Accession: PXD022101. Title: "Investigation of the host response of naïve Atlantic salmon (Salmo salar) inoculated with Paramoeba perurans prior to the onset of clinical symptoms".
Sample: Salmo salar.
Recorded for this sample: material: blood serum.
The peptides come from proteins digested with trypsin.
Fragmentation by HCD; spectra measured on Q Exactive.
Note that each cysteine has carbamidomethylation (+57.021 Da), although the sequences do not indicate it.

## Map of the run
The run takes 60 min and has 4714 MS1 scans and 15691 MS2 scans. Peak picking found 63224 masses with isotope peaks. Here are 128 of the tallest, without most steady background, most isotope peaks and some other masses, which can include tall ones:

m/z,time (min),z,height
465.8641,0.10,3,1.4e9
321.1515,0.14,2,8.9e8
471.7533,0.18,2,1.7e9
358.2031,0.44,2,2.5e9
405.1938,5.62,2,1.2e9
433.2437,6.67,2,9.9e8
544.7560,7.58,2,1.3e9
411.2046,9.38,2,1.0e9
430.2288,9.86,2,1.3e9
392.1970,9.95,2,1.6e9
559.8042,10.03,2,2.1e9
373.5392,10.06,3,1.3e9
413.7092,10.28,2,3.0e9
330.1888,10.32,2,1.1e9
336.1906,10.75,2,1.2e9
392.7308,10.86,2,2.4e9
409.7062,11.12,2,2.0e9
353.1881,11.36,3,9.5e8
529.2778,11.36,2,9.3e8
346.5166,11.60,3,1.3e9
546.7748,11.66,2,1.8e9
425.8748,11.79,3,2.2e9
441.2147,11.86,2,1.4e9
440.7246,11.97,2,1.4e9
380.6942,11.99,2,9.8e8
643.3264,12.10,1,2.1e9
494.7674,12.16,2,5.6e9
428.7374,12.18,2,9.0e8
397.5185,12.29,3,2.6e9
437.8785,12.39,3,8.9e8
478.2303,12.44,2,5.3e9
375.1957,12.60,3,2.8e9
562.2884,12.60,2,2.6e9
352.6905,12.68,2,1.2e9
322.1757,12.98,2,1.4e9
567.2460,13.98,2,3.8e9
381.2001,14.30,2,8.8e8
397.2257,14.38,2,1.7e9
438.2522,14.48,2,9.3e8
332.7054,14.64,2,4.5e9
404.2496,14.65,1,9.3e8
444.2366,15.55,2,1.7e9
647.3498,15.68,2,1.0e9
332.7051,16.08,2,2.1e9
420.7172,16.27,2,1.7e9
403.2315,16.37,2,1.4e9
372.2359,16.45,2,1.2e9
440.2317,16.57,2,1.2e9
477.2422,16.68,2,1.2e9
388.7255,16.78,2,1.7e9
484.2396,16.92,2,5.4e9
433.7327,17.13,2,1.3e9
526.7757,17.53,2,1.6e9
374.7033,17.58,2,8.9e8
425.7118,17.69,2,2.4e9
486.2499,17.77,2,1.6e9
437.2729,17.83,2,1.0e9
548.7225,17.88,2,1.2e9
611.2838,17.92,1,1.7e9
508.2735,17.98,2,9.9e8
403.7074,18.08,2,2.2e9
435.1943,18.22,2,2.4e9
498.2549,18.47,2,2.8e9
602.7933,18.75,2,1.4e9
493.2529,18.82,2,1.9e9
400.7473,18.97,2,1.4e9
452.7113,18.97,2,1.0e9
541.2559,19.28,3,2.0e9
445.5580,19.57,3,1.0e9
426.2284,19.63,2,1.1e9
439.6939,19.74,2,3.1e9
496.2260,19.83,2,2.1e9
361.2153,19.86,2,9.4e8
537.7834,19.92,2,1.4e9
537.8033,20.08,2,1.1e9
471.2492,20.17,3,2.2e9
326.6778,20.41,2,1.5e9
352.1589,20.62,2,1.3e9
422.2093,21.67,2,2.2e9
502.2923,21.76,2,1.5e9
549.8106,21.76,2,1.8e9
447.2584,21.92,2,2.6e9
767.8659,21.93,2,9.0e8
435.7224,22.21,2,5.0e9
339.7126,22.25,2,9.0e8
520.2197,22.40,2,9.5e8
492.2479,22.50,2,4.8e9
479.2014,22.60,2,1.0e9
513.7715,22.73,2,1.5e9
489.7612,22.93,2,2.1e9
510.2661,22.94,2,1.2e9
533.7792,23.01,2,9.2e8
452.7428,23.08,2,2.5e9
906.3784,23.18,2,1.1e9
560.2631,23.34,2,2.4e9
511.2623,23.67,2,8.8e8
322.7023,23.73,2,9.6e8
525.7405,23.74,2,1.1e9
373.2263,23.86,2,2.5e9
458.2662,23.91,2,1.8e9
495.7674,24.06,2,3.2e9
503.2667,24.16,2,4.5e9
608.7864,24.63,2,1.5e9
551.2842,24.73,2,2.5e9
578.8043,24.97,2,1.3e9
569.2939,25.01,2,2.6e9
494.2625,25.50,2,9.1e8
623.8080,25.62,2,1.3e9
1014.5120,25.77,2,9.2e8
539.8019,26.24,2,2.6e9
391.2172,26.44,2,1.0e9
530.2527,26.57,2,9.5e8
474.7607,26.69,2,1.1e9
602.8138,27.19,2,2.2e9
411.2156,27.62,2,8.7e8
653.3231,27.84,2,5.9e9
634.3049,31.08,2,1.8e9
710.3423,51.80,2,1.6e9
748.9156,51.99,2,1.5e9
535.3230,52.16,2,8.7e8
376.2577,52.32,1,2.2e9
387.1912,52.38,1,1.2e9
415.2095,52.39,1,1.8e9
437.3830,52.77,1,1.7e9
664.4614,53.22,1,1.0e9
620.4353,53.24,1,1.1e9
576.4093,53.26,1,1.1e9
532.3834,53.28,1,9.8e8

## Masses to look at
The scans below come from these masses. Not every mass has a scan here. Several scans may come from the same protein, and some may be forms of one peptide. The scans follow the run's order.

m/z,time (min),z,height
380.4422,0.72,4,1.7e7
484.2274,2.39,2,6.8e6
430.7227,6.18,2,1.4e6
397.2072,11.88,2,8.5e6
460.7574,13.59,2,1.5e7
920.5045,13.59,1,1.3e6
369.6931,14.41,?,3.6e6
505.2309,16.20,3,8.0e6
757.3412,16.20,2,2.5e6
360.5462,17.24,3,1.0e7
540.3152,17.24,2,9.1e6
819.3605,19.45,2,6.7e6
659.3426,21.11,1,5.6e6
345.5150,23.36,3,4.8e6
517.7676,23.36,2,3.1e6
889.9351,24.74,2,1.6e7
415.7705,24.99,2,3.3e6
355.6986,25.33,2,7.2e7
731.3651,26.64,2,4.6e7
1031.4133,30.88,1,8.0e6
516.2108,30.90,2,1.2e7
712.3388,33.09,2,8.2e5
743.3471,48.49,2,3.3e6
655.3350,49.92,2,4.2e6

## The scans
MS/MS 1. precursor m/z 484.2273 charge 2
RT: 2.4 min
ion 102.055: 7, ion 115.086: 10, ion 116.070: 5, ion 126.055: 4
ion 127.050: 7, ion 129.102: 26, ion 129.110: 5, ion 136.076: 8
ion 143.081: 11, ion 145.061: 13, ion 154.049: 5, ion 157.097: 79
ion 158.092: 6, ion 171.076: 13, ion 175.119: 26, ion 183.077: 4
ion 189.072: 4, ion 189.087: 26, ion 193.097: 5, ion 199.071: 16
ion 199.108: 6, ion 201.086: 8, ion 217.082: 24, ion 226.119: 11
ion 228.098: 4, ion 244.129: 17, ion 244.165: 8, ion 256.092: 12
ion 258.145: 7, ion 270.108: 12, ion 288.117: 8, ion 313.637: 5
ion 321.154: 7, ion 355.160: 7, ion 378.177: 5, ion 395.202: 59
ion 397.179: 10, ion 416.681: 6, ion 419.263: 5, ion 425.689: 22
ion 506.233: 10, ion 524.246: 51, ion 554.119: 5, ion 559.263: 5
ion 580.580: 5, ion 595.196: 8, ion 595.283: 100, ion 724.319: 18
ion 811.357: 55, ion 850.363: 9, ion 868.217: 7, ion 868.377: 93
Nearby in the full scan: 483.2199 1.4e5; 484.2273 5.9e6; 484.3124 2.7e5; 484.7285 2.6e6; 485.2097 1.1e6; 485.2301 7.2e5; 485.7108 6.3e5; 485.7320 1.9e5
Labelled peaks: y1 at 175.12, y3 at 395.20, y4 at 524.25, y5 at 595.28, y6 at 724.32, y7 at 811.36, y8 at 868.38, b2 at 157.10, b3 at 244.13, y1-17 at 158.09, y2-17 at 321.15, y3-17 at 378.18, y4-18 at 506.23, y7-18^2 at 397.18, y8-18 at 850.36, y8-18^2 at 425.69, b3-18 at 226.12, b4-18 at 355.16, a2 at 129.10, GS-18 internal at 127.05, GS internal at 145.06, EA-18 internal at 183.08, SE-28 internal at 189.09, SE-18 internal at 199.07, EA internal at 201.09, SE internal at 217.08, SEA-18 internal at 270.11, SEA internal at 288.12, immonium E at 102.06, immonium Y at 136.08
Match: VGSEAEGYR
Conf.: high
Also possible: nothing close
Protein: Fibrinogen alpha chain isoform X1 (fga, A0A1S3SBW9)

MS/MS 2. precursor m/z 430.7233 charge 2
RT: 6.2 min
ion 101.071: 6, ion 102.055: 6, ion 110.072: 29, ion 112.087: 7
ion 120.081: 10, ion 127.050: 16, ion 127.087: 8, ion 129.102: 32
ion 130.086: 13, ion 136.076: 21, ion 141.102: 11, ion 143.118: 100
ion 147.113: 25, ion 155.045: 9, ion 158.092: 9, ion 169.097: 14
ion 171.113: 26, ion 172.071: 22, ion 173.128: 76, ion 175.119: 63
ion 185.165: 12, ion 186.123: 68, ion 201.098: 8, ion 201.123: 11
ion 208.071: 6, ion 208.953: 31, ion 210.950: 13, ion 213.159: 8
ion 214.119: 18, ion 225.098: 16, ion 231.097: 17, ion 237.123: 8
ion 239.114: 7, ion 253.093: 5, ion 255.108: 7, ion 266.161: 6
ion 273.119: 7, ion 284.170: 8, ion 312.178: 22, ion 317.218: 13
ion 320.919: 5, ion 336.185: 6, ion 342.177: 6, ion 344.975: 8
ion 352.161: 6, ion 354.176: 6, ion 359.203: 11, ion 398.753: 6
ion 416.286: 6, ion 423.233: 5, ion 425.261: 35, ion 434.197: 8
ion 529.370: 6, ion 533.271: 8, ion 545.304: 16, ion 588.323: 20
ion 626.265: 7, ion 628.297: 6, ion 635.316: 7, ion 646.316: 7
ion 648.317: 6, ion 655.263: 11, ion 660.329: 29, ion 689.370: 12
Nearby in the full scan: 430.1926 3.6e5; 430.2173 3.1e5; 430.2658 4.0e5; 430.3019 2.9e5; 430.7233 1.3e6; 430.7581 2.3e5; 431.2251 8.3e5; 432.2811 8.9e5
Labelled peaks: y1 at 175.12, y2 at 312.18, y3 at 425.26, y4 at 588.32, y5 at 689.37, b2 at 172.07, b3 at 273.12, y1-17 at 158.09, y5-18^2 at 336.19, b2-17 at 155.05, b3-18 at 255.11, immonium H at 110.07, immonium R-17 at 112.09, immonium Y at 136.08
Match: GNTYLHR
Conf.: high
Also possible: nothing close
Protein: chitinase (LOC106565309, A0A1S3LA77)

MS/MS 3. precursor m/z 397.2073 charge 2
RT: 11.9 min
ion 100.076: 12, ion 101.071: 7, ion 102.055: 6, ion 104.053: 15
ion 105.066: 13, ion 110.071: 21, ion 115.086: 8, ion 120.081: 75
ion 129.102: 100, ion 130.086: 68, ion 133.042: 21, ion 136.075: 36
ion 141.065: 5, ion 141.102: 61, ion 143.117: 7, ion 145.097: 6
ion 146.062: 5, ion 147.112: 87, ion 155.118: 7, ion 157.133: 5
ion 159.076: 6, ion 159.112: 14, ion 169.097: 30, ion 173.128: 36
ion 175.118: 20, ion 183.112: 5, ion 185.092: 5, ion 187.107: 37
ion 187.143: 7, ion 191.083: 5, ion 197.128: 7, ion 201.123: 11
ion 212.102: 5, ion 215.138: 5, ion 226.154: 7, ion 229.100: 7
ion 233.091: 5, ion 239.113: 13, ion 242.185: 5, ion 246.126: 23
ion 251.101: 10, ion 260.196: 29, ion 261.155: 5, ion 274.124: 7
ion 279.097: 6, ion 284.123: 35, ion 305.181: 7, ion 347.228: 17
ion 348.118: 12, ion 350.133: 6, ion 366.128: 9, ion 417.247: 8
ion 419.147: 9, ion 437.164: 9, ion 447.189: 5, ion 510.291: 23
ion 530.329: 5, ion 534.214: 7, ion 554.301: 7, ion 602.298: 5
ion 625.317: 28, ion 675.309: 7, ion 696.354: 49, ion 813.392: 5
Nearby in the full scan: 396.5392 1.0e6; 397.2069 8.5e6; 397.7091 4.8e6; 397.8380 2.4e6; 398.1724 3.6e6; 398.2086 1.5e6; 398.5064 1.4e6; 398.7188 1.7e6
Labelled peaks: y1 at 147.11, y2 at 260.20, y3 at 347.23, y4 at 510.29, y5 at 625.32, y6 at 696.35, b2 at 169.10, b3 at 284.12, b4 at 447.19, b5 at 534.21, y1-18 at 129.10, y1-17 at 130.09, y2-18 at 242.19, a2 at 141.10, SL-28 internal at 173.13, SL-18 internal at 183.11, SL internal at 201.12, YS-18 internal at 233.09, YS internal at 251.10, DY internal at 279.10, DYS-18 internal at 348.12, ADY internal at 350.13, DYS internal at 366.13, ADYS internal at 437.16, immonium Y at 136.08
Match: PADYSLK
Conf.: high
Also possible: nothing close
Protein: Fibrinogen alpha chain isoform X1 (fga, A0A1S3SBW9)

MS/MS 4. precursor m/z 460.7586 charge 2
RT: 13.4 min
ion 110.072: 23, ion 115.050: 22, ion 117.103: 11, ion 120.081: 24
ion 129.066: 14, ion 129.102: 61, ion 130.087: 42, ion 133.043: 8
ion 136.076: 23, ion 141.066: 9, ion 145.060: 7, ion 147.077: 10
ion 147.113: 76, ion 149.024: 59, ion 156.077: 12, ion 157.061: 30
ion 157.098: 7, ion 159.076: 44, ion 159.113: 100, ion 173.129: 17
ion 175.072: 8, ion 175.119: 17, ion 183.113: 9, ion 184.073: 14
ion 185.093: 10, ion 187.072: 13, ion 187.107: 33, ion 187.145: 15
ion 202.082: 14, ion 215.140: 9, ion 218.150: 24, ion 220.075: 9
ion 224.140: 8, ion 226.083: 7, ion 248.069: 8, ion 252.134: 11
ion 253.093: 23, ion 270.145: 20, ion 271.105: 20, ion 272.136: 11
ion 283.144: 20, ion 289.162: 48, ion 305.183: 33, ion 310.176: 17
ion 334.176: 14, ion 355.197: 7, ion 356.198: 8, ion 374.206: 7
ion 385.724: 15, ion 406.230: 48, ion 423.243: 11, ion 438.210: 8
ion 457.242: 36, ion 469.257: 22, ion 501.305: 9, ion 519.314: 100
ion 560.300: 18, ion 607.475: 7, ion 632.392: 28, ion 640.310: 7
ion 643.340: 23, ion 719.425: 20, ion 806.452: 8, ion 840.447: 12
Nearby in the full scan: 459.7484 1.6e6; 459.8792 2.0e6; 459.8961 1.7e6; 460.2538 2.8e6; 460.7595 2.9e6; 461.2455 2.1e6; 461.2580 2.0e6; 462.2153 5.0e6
Labelled peaks: y1 at 147.11, y2 at 218.15, y3 at 305.18, y4 at 406.23, y5 at 519.31, y6 at 632.39, y7 at 719.43, y8 at 806.45, b2 at 115.05, b3 at 202.08, y1-18 at 129.10, y1-17 at 130.09, y5-18 at 501.31, y9-18^2 at 423.24, b3-18 at 184.07, b4-18 at 271.11
Match: GGSSILTSAK
Conf.: fairly high
Also possible: nothing close
Protein: Fibrinogen alpha chain isoform X1 (fga, A0A1S3SBW9)

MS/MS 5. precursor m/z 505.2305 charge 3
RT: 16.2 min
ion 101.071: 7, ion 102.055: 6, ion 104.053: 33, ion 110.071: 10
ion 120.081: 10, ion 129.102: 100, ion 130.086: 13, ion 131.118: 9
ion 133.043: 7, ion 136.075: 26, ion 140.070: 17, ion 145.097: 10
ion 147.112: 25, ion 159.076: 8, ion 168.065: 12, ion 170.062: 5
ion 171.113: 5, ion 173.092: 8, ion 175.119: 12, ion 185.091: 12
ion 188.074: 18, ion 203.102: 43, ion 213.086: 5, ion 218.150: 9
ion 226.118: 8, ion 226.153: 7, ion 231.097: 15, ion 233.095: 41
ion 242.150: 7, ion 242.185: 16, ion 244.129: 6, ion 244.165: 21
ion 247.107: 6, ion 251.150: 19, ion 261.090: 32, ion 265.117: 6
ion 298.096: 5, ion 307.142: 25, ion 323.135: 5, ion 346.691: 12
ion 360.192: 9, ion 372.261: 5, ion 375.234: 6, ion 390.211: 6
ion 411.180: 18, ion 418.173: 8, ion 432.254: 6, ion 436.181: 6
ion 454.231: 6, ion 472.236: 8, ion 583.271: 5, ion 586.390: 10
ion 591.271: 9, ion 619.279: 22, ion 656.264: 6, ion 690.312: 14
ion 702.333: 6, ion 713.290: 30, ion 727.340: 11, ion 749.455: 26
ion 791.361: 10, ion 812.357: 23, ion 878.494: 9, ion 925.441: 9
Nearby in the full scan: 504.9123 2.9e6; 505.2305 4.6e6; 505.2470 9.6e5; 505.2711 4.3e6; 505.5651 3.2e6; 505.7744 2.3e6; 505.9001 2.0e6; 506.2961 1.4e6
Labelled peaks: y1 at 147.11, y2 at 307.14, y3 at 436.18, y5 at 656.26, y6 at 713.29, y7 at 812.36, y8 at 925.44, b2 at 231.10, b6 at 702.33, y1-18 at 129.10, y1-17 at 130.09, y3-18 at 418.17, b2-18 at 213.09, a2 at 203.10, DDKI internal at 472.24, immonium E at 102.06, immonium C(cam) at 133.04, immonium Y at 136.08
Match: TEDDKIVGGYECK
Conf.: high
Also possible: nothing close
Protein: Trypsin-1 (P35031)

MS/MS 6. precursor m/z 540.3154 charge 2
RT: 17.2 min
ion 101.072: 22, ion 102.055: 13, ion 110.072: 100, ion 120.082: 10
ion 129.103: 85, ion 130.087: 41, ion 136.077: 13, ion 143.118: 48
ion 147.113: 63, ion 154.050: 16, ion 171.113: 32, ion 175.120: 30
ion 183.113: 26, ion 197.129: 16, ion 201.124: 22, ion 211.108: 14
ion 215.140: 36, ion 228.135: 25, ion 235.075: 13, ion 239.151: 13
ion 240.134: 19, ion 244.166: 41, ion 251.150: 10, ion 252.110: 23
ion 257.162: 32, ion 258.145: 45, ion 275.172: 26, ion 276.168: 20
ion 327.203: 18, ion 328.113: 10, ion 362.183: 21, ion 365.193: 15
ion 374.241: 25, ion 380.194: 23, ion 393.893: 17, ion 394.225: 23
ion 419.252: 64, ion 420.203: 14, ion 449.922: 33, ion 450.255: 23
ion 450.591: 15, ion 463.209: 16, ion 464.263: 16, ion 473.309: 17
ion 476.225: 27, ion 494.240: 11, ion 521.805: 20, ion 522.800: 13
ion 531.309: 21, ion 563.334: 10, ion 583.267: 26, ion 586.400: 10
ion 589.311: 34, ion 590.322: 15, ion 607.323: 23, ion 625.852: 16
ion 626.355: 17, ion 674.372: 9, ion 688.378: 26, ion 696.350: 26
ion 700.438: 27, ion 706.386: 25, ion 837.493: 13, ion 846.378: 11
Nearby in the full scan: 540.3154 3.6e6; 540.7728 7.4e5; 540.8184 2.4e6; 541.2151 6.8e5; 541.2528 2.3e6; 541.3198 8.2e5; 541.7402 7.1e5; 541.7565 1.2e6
Labelled peaks: y1 at 147.11, y2 at 275.17, y3 at 374.24, y4 at 473.31, y6 at 700.44, y7 at 837.49, y7^2 at 419.25, b3 at 380.19, b4 at 494.24, b5 at 607.32, b6 at 706.39, y1-18 at 129.10, y1-17 at 130.09, y2-18 at 257.16, y2-17 at 258.15, b3-18 at 362.18, b4-18 at 476.23, b5-18 at 589.31, b6-18 at 688.38, b7-18^2 at 394.23, a1 at 102.06, a2 at 215.14, p-18^2 at 531.31, NL internal at 228.14, LH internal at 251.15, HN internal at 252.11, NLV internal at 327.20, LHN internal at 365.19, HNLV internal at 464.26, immonium Q at 101.07, immonium H at 110.07
Match: ELHNLVVQK
Conf.: high
Also possible: nothing close
Protein: Multiple inositol polyphosphate phosphatase 1 (LOC106577007, A0A1S3N460)

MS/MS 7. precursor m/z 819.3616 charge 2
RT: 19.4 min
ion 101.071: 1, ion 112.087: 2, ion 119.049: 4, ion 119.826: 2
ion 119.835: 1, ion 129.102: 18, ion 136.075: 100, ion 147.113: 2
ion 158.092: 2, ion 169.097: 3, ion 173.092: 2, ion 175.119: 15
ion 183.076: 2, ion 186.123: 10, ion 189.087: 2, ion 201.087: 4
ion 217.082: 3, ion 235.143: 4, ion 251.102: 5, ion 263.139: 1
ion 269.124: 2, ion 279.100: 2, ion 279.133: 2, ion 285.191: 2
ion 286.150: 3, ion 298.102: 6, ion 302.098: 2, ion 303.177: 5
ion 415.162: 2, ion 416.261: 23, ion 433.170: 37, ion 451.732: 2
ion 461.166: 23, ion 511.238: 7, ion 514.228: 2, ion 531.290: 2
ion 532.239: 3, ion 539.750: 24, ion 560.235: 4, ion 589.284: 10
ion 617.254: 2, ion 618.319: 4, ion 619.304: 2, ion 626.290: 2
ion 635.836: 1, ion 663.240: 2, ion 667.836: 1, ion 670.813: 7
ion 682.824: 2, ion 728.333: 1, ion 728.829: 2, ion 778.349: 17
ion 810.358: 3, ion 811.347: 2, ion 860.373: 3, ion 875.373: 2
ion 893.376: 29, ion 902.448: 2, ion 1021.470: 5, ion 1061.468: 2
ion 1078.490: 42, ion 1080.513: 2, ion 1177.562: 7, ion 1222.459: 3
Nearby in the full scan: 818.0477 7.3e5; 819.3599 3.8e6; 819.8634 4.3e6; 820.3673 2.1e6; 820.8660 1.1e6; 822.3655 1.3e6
Labelled peaks: y1 at 175.12, y2 at 303.18, y3 at 416.26, y4 at 531.29, y5 at 618.32, y6 at 778.35, y7 at 893.38, y8 at 1021.47, y8^2 at 511.24, y9 at 1078.49, y9^2 at 539.75, y10 at 1177.56, y10^2 at 589.28, y11^2 at 670.81, y12^2 at 728.33, b2 at 183.08, b3 at 298.10, b4 at 461.17, b5 at 560.24, b6 at 617.25, b8 at 860.37, b11 at 1222.46, y1-17 at 158.09, y2-17 at 286.15, y7-18 at 875.37, y9-17 at 1061.47, a4 at 433.17, a5 at 532.24, p-18^2 at 810.36, GK internal at 186.12, YV-28 internal at 235.14, YV internal at 263.14, VGK internal at 285.19, immonium Q at 101.07, immonium R-17 at 112.09, immonium Y at 136.08, y12^2 M+1 at 728.83
Match: [Gln->pyro-Glu]-QADYVGKDCSDIQR
Conf.: high
Also possible: nothing close
Protein: Fibrinogen alpha chain isoform X1 (fga, A0A1S3SBW9)

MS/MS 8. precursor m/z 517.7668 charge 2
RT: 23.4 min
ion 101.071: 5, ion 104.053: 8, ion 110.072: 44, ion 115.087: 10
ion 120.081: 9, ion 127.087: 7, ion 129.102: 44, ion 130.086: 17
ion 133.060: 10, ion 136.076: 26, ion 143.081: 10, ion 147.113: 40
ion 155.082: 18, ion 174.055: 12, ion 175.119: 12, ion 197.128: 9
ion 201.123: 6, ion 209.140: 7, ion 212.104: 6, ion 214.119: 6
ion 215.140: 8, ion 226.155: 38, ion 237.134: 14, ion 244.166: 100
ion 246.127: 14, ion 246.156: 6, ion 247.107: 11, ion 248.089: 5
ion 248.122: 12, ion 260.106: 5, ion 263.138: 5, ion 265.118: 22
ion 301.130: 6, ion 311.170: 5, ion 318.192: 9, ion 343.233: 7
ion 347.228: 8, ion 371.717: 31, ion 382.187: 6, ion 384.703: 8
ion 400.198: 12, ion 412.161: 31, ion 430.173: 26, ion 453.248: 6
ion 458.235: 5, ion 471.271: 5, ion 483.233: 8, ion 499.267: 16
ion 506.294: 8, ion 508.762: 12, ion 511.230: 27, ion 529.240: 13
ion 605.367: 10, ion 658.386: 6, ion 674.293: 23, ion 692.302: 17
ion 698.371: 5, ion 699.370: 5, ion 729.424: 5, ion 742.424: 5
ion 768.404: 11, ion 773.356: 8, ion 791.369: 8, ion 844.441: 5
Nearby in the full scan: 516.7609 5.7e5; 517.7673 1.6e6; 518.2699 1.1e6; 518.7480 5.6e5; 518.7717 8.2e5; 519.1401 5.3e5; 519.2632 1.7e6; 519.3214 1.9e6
Labelled peaks: y1 at 147.11, y2 at 244.17, y3 at 343.23, y4 at 506.29, y5 at 605.37, y6 at 742.42, y6^2 at 371.72, y7^2 at 453.25, b3 at 430.17, b4 at 529.24, b5 at 692.30, b6 at 791.37, y1-18 at 129.10, y1-17 at 130.09, y2-18 at 226.16, b3-18 at 412.16, b4-18 at 511.23, b5-18 at 674.29, b6-18 at 773.36, a2 at 265.12, p-18^2 at 508.76, VP internal at 197.13, HV-28 internal at 209.14, HV internal at 237.13, VY internal at 263.14, YH internal at 301.13, YHV internal at 400.20, HVYV internal at 499.27, immonium H at 110.07, immonium Y at 136.08
Match: EYHVYVPK
Conf.: high
Also possible: nothing close
Protein: Thyroxine-binding globulin (LOC106585699, A0A1S3PJY5)

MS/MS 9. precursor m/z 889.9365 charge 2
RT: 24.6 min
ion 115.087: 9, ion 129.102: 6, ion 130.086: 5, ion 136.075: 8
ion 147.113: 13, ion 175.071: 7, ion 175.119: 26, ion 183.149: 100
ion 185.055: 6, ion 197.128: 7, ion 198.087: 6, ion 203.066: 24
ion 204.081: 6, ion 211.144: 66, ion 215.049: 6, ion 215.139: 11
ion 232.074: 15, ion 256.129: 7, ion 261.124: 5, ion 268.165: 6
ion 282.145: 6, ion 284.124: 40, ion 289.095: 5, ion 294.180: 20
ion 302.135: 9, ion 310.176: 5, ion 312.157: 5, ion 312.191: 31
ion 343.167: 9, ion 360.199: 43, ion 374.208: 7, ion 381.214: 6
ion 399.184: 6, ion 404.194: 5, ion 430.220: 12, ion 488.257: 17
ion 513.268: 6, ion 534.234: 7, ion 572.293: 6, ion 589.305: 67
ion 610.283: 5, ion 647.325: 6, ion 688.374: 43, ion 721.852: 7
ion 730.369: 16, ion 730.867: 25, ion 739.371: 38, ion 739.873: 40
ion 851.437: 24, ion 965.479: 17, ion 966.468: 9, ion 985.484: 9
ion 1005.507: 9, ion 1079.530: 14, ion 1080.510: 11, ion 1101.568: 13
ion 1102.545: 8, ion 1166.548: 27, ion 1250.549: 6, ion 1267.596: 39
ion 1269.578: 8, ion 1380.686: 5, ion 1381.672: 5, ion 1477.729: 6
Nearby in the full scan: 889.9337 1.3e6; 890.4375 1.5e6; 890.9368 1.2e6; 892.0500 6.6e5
Labelled peaks: y1 at 175.12, y3 at 360.20, y4 at 488.26, y5 at 589.31, y6 at 688.37, y7 at 851.44, y8 at 965.48, y9 at 1079.53, y10 at 1166.55, y11 at 1267.60, y12 at 1380.69, y13 at 1477.73, y13^2 at 739.37, b2 at 203.07, b3 at 302.14, b4 at 399.18, y13-18^2 at 730.37, b2-18 at 185.06, b3-18 at 284.12, a2 at 175.07, PL-28 internal at 183.15, VP internal at 197.13, PL internal at 211.14, LT internal at 215.14, PLT-18 internal at 294.18, PLT internal at 312.19, PLTSN internal at 513.27, immonium Y at 136.08, y13-18^2 M+1 at 730.87, y13^2 M+1 at 739.87
Match: DSVPLTSNNYVTQGQR
Conf.: high
Also possible: nothing close
Protein: Multiple inositol polyphosphate phosphatase 1 (LOC106577007, A0A1S3N460)

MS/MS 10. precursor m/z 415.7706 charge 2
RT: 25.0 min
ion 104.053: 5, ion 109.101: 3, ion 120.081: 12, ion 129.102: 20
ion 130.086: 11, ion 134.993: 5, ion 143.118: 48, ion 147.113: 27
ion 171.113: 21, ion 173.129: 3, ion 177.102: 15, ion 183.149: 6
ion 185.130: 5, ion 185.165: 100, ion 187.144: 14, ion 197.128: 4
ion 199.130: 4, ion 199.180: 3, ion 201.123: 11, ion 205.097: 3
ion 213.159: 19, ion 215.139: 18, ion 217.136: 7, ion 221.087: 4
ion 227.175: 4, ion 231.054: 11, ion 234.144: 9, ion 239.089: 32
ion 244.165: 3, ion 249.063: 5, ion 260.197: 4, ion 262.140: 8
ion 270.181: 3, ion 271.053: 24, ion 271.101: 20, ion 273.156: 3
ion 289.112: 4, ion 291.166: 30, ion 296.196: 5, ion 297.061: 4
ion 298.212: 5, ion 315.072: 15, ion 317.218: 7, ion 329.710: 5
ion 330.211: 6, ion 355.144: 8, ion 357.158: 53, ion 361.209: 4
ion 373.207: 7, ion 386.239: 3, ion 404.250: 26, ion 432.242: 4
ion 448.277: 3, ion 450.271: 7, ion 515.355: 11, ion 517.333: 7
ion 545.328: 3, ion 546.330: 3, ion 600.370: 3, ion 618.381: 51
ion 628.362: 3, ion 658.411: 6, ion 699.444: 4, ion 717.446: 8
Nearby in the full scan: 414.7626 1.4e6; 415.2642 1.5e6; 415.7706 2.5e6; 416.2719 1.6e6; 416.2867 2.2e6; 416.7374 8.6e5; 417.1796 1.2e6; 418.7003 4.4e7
Labelled peaks: y1 at 147.11, y2 at 234.14, y3 at 291.17, y4 at 404.25, y5 at 517.33, y6 at 618.38, y7 at 717.45, b2 at 213.16, y1-18 at 129.10, y1-17 at 130.09, y3-18 at 273.16, y4-18 at 386.24, y6-18 at 600.37, y7-18 at 699.44, b3-18 at 296.20, a2 at 185.17
Match: LVTLIGSK
Conf.: high
Also possible: nothing close
Protein: Proteasome subunit alpha type (PSA1, B5X6P1)
Looks chimeric with: VALLAVDK, 2+, precursor 414.76. Ions: b2 at 171.11, y2 at 262.14, y3 at 361.21, y4 at 432.24, y5 at 545.33, y6 at 658.41

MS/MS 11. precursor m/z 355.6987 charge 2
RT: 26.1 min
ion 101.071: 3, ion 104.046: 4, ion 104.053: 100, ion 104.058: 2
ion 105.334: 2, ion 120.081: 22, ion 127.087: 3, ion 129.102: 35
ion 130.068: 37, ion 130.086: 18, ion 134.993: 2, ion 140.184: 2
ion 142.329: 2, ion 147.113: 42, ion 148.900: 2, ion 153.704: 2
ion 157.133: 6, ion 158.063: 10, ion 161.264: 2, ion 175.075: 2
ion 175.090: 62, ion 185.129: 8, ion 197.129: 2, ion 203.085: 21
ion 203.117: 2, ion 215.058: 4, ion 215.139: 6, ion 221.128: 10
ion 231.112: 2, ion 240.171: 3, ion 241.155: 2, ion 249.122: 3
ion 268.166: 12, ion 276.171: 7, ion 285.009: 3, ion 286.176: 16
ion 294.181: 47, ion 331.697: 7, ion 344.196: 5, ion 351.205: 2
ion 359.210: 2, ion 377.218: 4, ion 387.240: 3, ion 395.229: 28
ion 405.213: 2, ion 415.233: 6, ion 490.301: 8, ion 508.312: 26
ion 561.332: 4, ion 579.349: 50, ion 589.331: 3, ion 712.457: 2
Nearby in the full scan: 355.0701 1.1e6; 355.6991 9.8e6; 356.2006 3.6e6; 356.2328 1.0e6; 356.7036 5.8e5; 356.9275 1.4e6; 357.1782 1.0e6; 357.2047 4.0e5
Labelled peaks: no assignments
Match: no reliable match

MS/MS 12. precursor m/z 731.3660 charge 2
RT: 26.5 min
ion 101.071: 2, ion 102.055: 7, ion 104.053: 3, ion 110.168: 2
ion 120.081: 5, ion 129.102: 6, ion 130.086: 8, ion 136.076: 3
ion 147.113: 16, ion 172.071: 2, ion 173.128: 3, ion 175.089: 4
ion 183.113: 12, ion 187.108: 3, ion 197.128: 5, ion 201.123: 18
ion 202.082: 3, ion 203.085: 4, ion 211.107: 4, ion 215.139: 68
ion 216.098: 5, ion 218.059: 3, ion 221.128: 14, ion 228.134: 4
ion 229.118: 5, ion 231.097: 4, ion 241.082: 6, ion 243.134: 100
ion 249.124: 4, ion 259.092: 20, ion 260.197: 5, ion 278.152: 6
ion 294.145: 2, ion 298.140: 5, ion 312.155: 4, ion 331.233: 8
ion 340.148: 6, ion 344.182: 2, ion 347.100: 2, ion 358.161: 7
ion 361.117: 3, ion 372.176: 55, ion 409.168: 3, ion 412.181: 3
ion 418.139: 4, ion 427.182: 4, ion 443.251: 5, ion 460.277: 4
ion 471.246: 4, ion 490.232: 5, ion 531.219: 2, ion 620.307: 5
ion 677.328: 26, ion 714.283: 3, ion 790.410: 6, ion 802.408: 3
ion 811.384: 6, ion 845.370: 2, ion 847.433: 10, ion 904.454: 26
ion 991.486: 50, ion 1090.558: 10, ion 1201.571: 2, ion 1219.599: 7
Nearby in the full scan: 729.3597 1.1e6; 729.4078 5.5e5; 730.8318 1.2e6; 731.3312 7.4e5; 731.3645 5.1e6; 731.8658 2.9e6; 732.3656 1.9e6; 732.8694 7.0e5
Labelled peaks: y1 at 147.11, y2 at 260.20, y3 at 331.23, y4 at 460.28, y5 at 620.31, y6 at 677.33, y7 at 790.41, y8 at 847.43, y9 at 904.45, y10 at 991.49, y11 at 1090.56, y12 at 1219.60, b2 at 243.13, b3 at 372.18, b4 at 471.25, y1-18 at 129.10, y1-17 at 130.09, y4-17 at 443.25, a2 at 215.14, a3 at 344.18, VS internal at 187.11, EV-28 internal at 201.12, SGG internal at 202.08, EV-18 internal at 211.11, GC internal at 218.06, GGL internal at 228.13, EV internal at 229.12, EE-28 internal at 231.10, EE-18 internal at 241.08, EE internal at 259.09, EEV-18 internal at 340.15, GCE internal at 347.10, EEV internal at 358.16, CEA internal at 361.12, GCEA internal at 418.14, immonium E at 102.06
Match: IEEVSGGLGCEALK
Conf.: high
Also possible: nothing close
Protein: Fibrinogen alpha chain isoform X1 (fga, A0A1S3SBW9)

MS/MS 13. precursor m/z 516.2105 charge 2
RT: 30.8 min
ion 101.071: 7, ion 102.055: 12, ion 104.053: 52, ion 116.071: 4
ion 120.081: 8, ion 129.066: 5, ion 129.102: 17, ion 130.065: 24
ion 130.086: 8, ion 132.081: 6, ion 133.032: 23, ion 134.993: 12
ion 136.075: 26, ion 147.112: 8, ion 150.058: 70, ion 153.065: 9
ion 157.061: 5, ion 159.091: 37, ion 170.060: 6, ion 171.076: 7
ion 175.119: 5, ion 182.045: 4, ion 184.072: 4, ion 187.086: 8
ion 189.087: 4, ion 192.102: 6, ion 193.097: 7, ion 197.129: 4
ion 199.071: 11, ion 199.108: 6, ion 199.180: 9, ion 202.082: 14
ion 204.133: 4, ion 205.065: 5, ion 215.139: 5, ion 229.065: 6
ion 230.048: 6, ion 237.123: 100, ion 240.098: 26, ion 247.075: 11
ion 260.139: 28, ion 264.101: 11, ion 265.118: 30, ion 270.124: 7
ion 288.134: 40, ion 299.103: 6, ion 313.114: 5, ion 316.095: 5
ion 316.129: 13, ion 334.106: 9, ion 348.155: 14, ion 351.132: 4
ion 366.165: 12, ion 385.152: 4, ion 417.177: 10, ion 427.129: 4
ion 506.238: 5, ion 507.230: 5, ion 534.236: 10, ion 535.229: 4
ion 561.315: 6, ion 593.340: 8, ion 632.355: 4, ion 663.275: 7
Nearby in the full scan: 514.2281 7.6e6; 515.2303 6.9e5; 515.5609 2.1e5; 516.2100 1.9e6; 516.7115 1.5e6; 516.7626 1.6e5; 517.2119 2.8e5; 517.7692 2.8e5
Labelled peaks: y1 at 150.06, y2 at 264.10, y3 at 351.13, b2 at 265.12, b3 at 366.17, y2-17 at 247.08, y3-17 at 334.11, b3-18 at 348.16, b4-18 at 534.24, b5-18 at 663.28, a2 at 237.12, SN-18 internal at 184.07, SN internal at 202.08, TW-28 internal at 260.14, TW-18 internal at 270.12, TW internal at 288.13, WE internal at 316.13, TWE internal at 417.18, immonium E at 102.06, immonium M at 104.05, immonium Y at 136.08, immonium W at 159.09
Match: TYTWESNM
Conf.: high
Also possible: nothing close
Protein: a variant or close relative of Beta-2-microglobulin (B2MG, B9EM81)

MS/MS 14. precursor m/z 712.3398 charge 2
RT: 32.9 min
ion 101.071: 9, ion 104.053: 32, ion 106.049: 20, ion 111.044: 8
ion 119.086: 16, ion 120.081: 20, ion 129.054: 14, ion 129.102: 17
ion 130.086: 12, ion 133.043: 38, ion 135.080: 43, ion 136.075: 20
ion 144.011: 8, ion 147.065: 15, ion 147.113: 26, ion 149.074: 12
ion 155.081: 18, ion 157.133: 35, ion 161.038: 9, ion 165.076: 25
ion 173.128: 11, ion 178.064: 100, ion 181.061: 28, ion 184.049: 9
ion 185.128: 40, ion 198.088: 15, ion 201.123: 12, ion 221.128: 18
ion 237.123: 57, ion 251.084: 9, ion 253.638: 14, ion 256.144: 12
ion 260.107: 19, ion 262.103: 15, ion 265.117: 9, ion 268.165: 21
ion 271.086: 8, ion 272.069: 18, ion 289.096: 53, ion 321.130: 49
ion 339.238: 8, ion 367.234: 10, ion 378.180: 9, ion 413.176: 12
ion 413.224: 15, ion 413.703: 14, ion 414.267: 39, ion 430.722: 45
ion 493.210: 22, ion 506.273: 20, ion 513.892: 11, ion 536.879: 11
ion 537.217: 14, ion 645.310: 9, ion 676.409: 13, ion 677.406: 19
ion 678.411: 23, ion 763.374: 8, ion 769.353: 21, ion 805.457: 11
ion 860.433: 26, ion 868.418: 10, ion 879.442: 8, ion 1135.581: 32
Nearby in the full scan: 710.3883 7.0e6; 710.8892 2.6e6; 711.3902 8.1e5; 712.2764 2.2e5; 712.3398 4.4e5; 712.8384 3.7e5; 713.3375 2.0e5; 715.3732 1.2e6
Labelled peaks: y1 at 147.11, y3 at 378.18, y4 at 493.21, y6 at 769.35, y7 at 868.42, y10 at 1135.58, b2 at 289.10, y1-18 at 129.10, y1-17 at 130.09, b2-18 at 271.09, b2-17 at 272.07, a1 at 133.04, PGL internal at 268.17, PGLV internal at 367.23, immonium Q at 101.07, immonium Y at 136.08
Match: CQPGLVYIDACK
Conf.: high
Also possible: nothing close
Protein: chitinase (LOC106565309, A0A1S3LA77)

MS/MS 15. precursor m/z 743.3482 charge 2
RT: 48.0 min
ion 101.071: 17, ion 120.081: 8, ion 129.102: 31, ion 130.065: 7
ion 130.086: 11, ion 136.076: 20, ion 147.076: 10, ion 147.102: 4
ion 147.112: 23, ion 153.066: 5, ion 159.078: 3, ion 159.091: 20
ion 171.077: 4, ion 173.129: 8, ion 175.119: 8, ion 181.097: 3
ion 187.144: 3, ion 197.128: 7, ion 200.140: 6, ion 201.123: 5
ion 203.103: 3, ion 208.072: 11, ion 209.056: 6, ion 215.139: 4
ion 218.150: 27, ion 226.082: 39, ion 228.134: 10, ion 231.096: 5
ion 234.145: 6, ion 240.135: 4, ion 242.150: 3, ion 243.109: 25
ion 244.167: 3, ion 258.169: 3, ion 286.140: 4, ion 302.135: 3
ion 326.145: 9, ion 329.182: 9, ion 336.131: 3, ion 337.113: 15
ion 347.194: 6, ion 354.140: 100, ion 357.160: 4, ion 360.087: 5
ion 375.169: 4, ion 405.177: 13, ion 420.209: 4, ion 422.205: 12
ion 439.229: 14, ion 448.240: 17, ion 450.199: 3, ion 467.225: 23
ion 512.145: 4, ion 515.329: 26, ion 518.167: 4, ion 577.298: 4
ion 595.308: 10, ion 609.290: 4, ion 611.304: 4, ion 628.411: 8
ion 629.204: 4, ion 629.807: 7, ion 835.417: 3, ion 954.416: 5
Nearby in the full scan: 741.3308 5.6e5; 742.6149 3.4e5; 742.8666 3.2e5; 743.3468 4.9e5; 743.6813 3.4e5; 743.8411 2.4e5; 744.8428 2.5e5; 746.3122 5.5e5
Labelled peaks: no assignments
Match: unassigned

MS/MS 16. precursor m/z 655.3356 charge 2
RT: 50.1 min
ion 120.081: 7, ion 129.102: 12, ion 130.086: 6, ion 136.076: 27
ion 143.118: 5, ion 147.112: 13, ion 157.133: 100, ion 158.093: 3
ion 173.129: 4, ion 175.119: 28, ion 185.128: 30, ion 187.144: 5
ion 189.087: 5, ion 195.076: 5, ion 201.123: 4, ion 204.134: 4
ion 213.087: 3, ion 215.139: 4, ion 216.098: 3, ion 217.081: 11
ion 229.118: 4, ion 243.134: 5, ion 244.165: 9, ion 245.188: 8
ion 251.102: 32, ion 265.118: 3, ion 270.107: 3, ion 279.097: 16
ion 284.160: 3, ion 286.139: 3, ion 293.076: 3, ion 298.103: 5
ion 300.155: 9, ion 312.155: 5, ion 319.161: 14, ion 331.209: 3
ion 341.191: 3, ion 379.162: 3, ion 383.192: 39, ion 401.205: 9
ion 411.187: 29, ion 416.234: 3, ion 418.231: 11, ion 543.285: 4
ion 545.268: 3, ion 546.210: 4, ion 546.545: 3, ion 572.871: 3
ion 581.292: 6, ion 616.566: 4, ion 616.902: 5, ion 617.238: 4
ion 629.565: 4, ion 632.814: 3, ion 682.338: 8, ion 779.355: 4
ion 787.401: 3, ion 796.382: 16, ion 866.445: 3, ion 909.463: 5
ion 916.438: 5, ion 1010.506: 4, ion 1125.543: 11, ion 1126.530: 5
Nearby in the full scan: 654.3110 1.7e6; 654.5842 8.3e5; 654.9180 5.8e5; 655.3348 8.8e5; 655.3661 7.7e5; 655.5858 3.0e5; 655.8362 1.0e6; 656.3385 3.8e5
Labelled peaks: y1 at 147.11, y3 at 319.16, y4 at 418.23, y5 at 581.29, y6 at 682.34, y7 at 796.38, y8 at 909.46, y9 at 1010.51, y10 at 1125.54, b2 at 185.13, b3 at 300.16, b4 at 401.21, y1-18 at 129.10, y1-17 at 130.09, y7-17 at 779.36, b4-18 at 383.19, a2 at 157.13, TI-28 internal at 187.14, DT-28 internal at 189.09, ID-28 internal at 201.12, TI internal at 215.14, NT internal at 216.10, DT internal at 217.08, ID internal at 229.12, TY internal at 265.12, NTY internal at 379.16, immonium Y at 136.08
Match: AIDTINTYVGDK
Conf.: high
Also possible: nothing close
Protein: Thyroxine-binding globulin (LOC106585699, A0A1S3PJY5)

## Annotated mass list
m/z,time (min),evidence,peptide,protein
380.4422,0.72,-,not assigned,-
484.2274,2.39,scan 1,VGSEAEGYR,fga
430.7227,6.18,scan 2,GNTYLHR,chitinase (A0A1S3LA77)
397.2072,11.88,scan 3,PADYSLK,fga
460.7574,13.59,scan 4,GGSSILTSAK,fga
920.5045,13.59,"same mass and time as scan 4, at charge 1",GGSSILTSAK,fga
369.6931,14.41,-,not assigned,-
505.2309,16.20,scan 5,TEDDKIVGGYECK,Trypsin-1 (P35031)
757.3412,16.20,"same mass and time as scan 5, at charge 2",TEDDKIVGGYECK,Trypsin-1 (P35031)
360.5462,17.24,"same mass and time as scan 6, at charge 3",ELHNLVVQK,Multiple inositol polyphosphate phosphatase 1 (A0A1S3N460)
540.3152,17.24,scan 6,ELHNLVVQK,Multiple inositol polyphosphate phosphatase 1 (A0A1S3N460)
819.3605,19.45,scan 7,[Gln->pyro-Glu]-QADYVGKDCSDIQR,fga
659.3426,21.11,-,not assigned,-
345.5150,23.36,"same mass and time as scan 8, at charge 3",EYHVYVPK,Thyroxine-binding globulin (A0A1S3PJY5)
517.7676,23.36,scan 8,EYHVYVPK,Thyroxine-binding globulin (A0A1S3PJY5)
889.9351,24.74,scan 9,DSVPLTSNNYVTQGQR,Multiple inositol polyphosphate phosphatase 1 (A0A1S3N460)
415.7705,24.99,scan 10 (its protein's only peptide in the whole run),LVTLIGSK,PSA1 (rests on one peptide)
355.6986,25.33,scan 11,not assigned,-
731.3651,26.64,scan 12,IEEVSGGLGCEALK,fga
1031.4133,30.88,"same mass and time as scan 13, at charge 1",TYTWESNM,a variant or close relative of B2MG
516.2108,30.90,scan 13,TYTWESNM,a variant or close relative of B2MG
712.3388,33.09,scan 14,CQPGLVYIDACK,chitinase (A0A1S3LA77)
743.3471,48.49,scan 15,not assigned,-
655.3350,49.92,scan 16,AIDTINTYVGDK,Thyroxine-binding globulin (A0A1S3PJY5)

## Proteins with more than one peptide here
- Scans 1, 3, 4, 7 and 12: 5 peptides of Fibrinogen alpha chain isoform X1 (fga, A0A1S3SBW9). These scans cover residues 374-387, 432-441, 485-498, 611-619 and 722-728 of its 740 residues.
- Scans 2 and 14: 2 peptides of chitinase (LOC106565309, A0A1S3LA77). These scans cover residues 432-450 of its 455 residues.
- Scans 6 and 9: 2 peptides of Multiple inositol polyphosphate phosphatase 1 (LOC106577007, A0A1S3N460). These scans cover residues 99-107 and 373-388 of its 467 residues.
- Scans 8 and 16: 2 peptides of Thyroxine-binding globulin (LOC106585699, A0A1S3PJY5). These scans cover residues 257-268 and 386-393 of its 499 residues.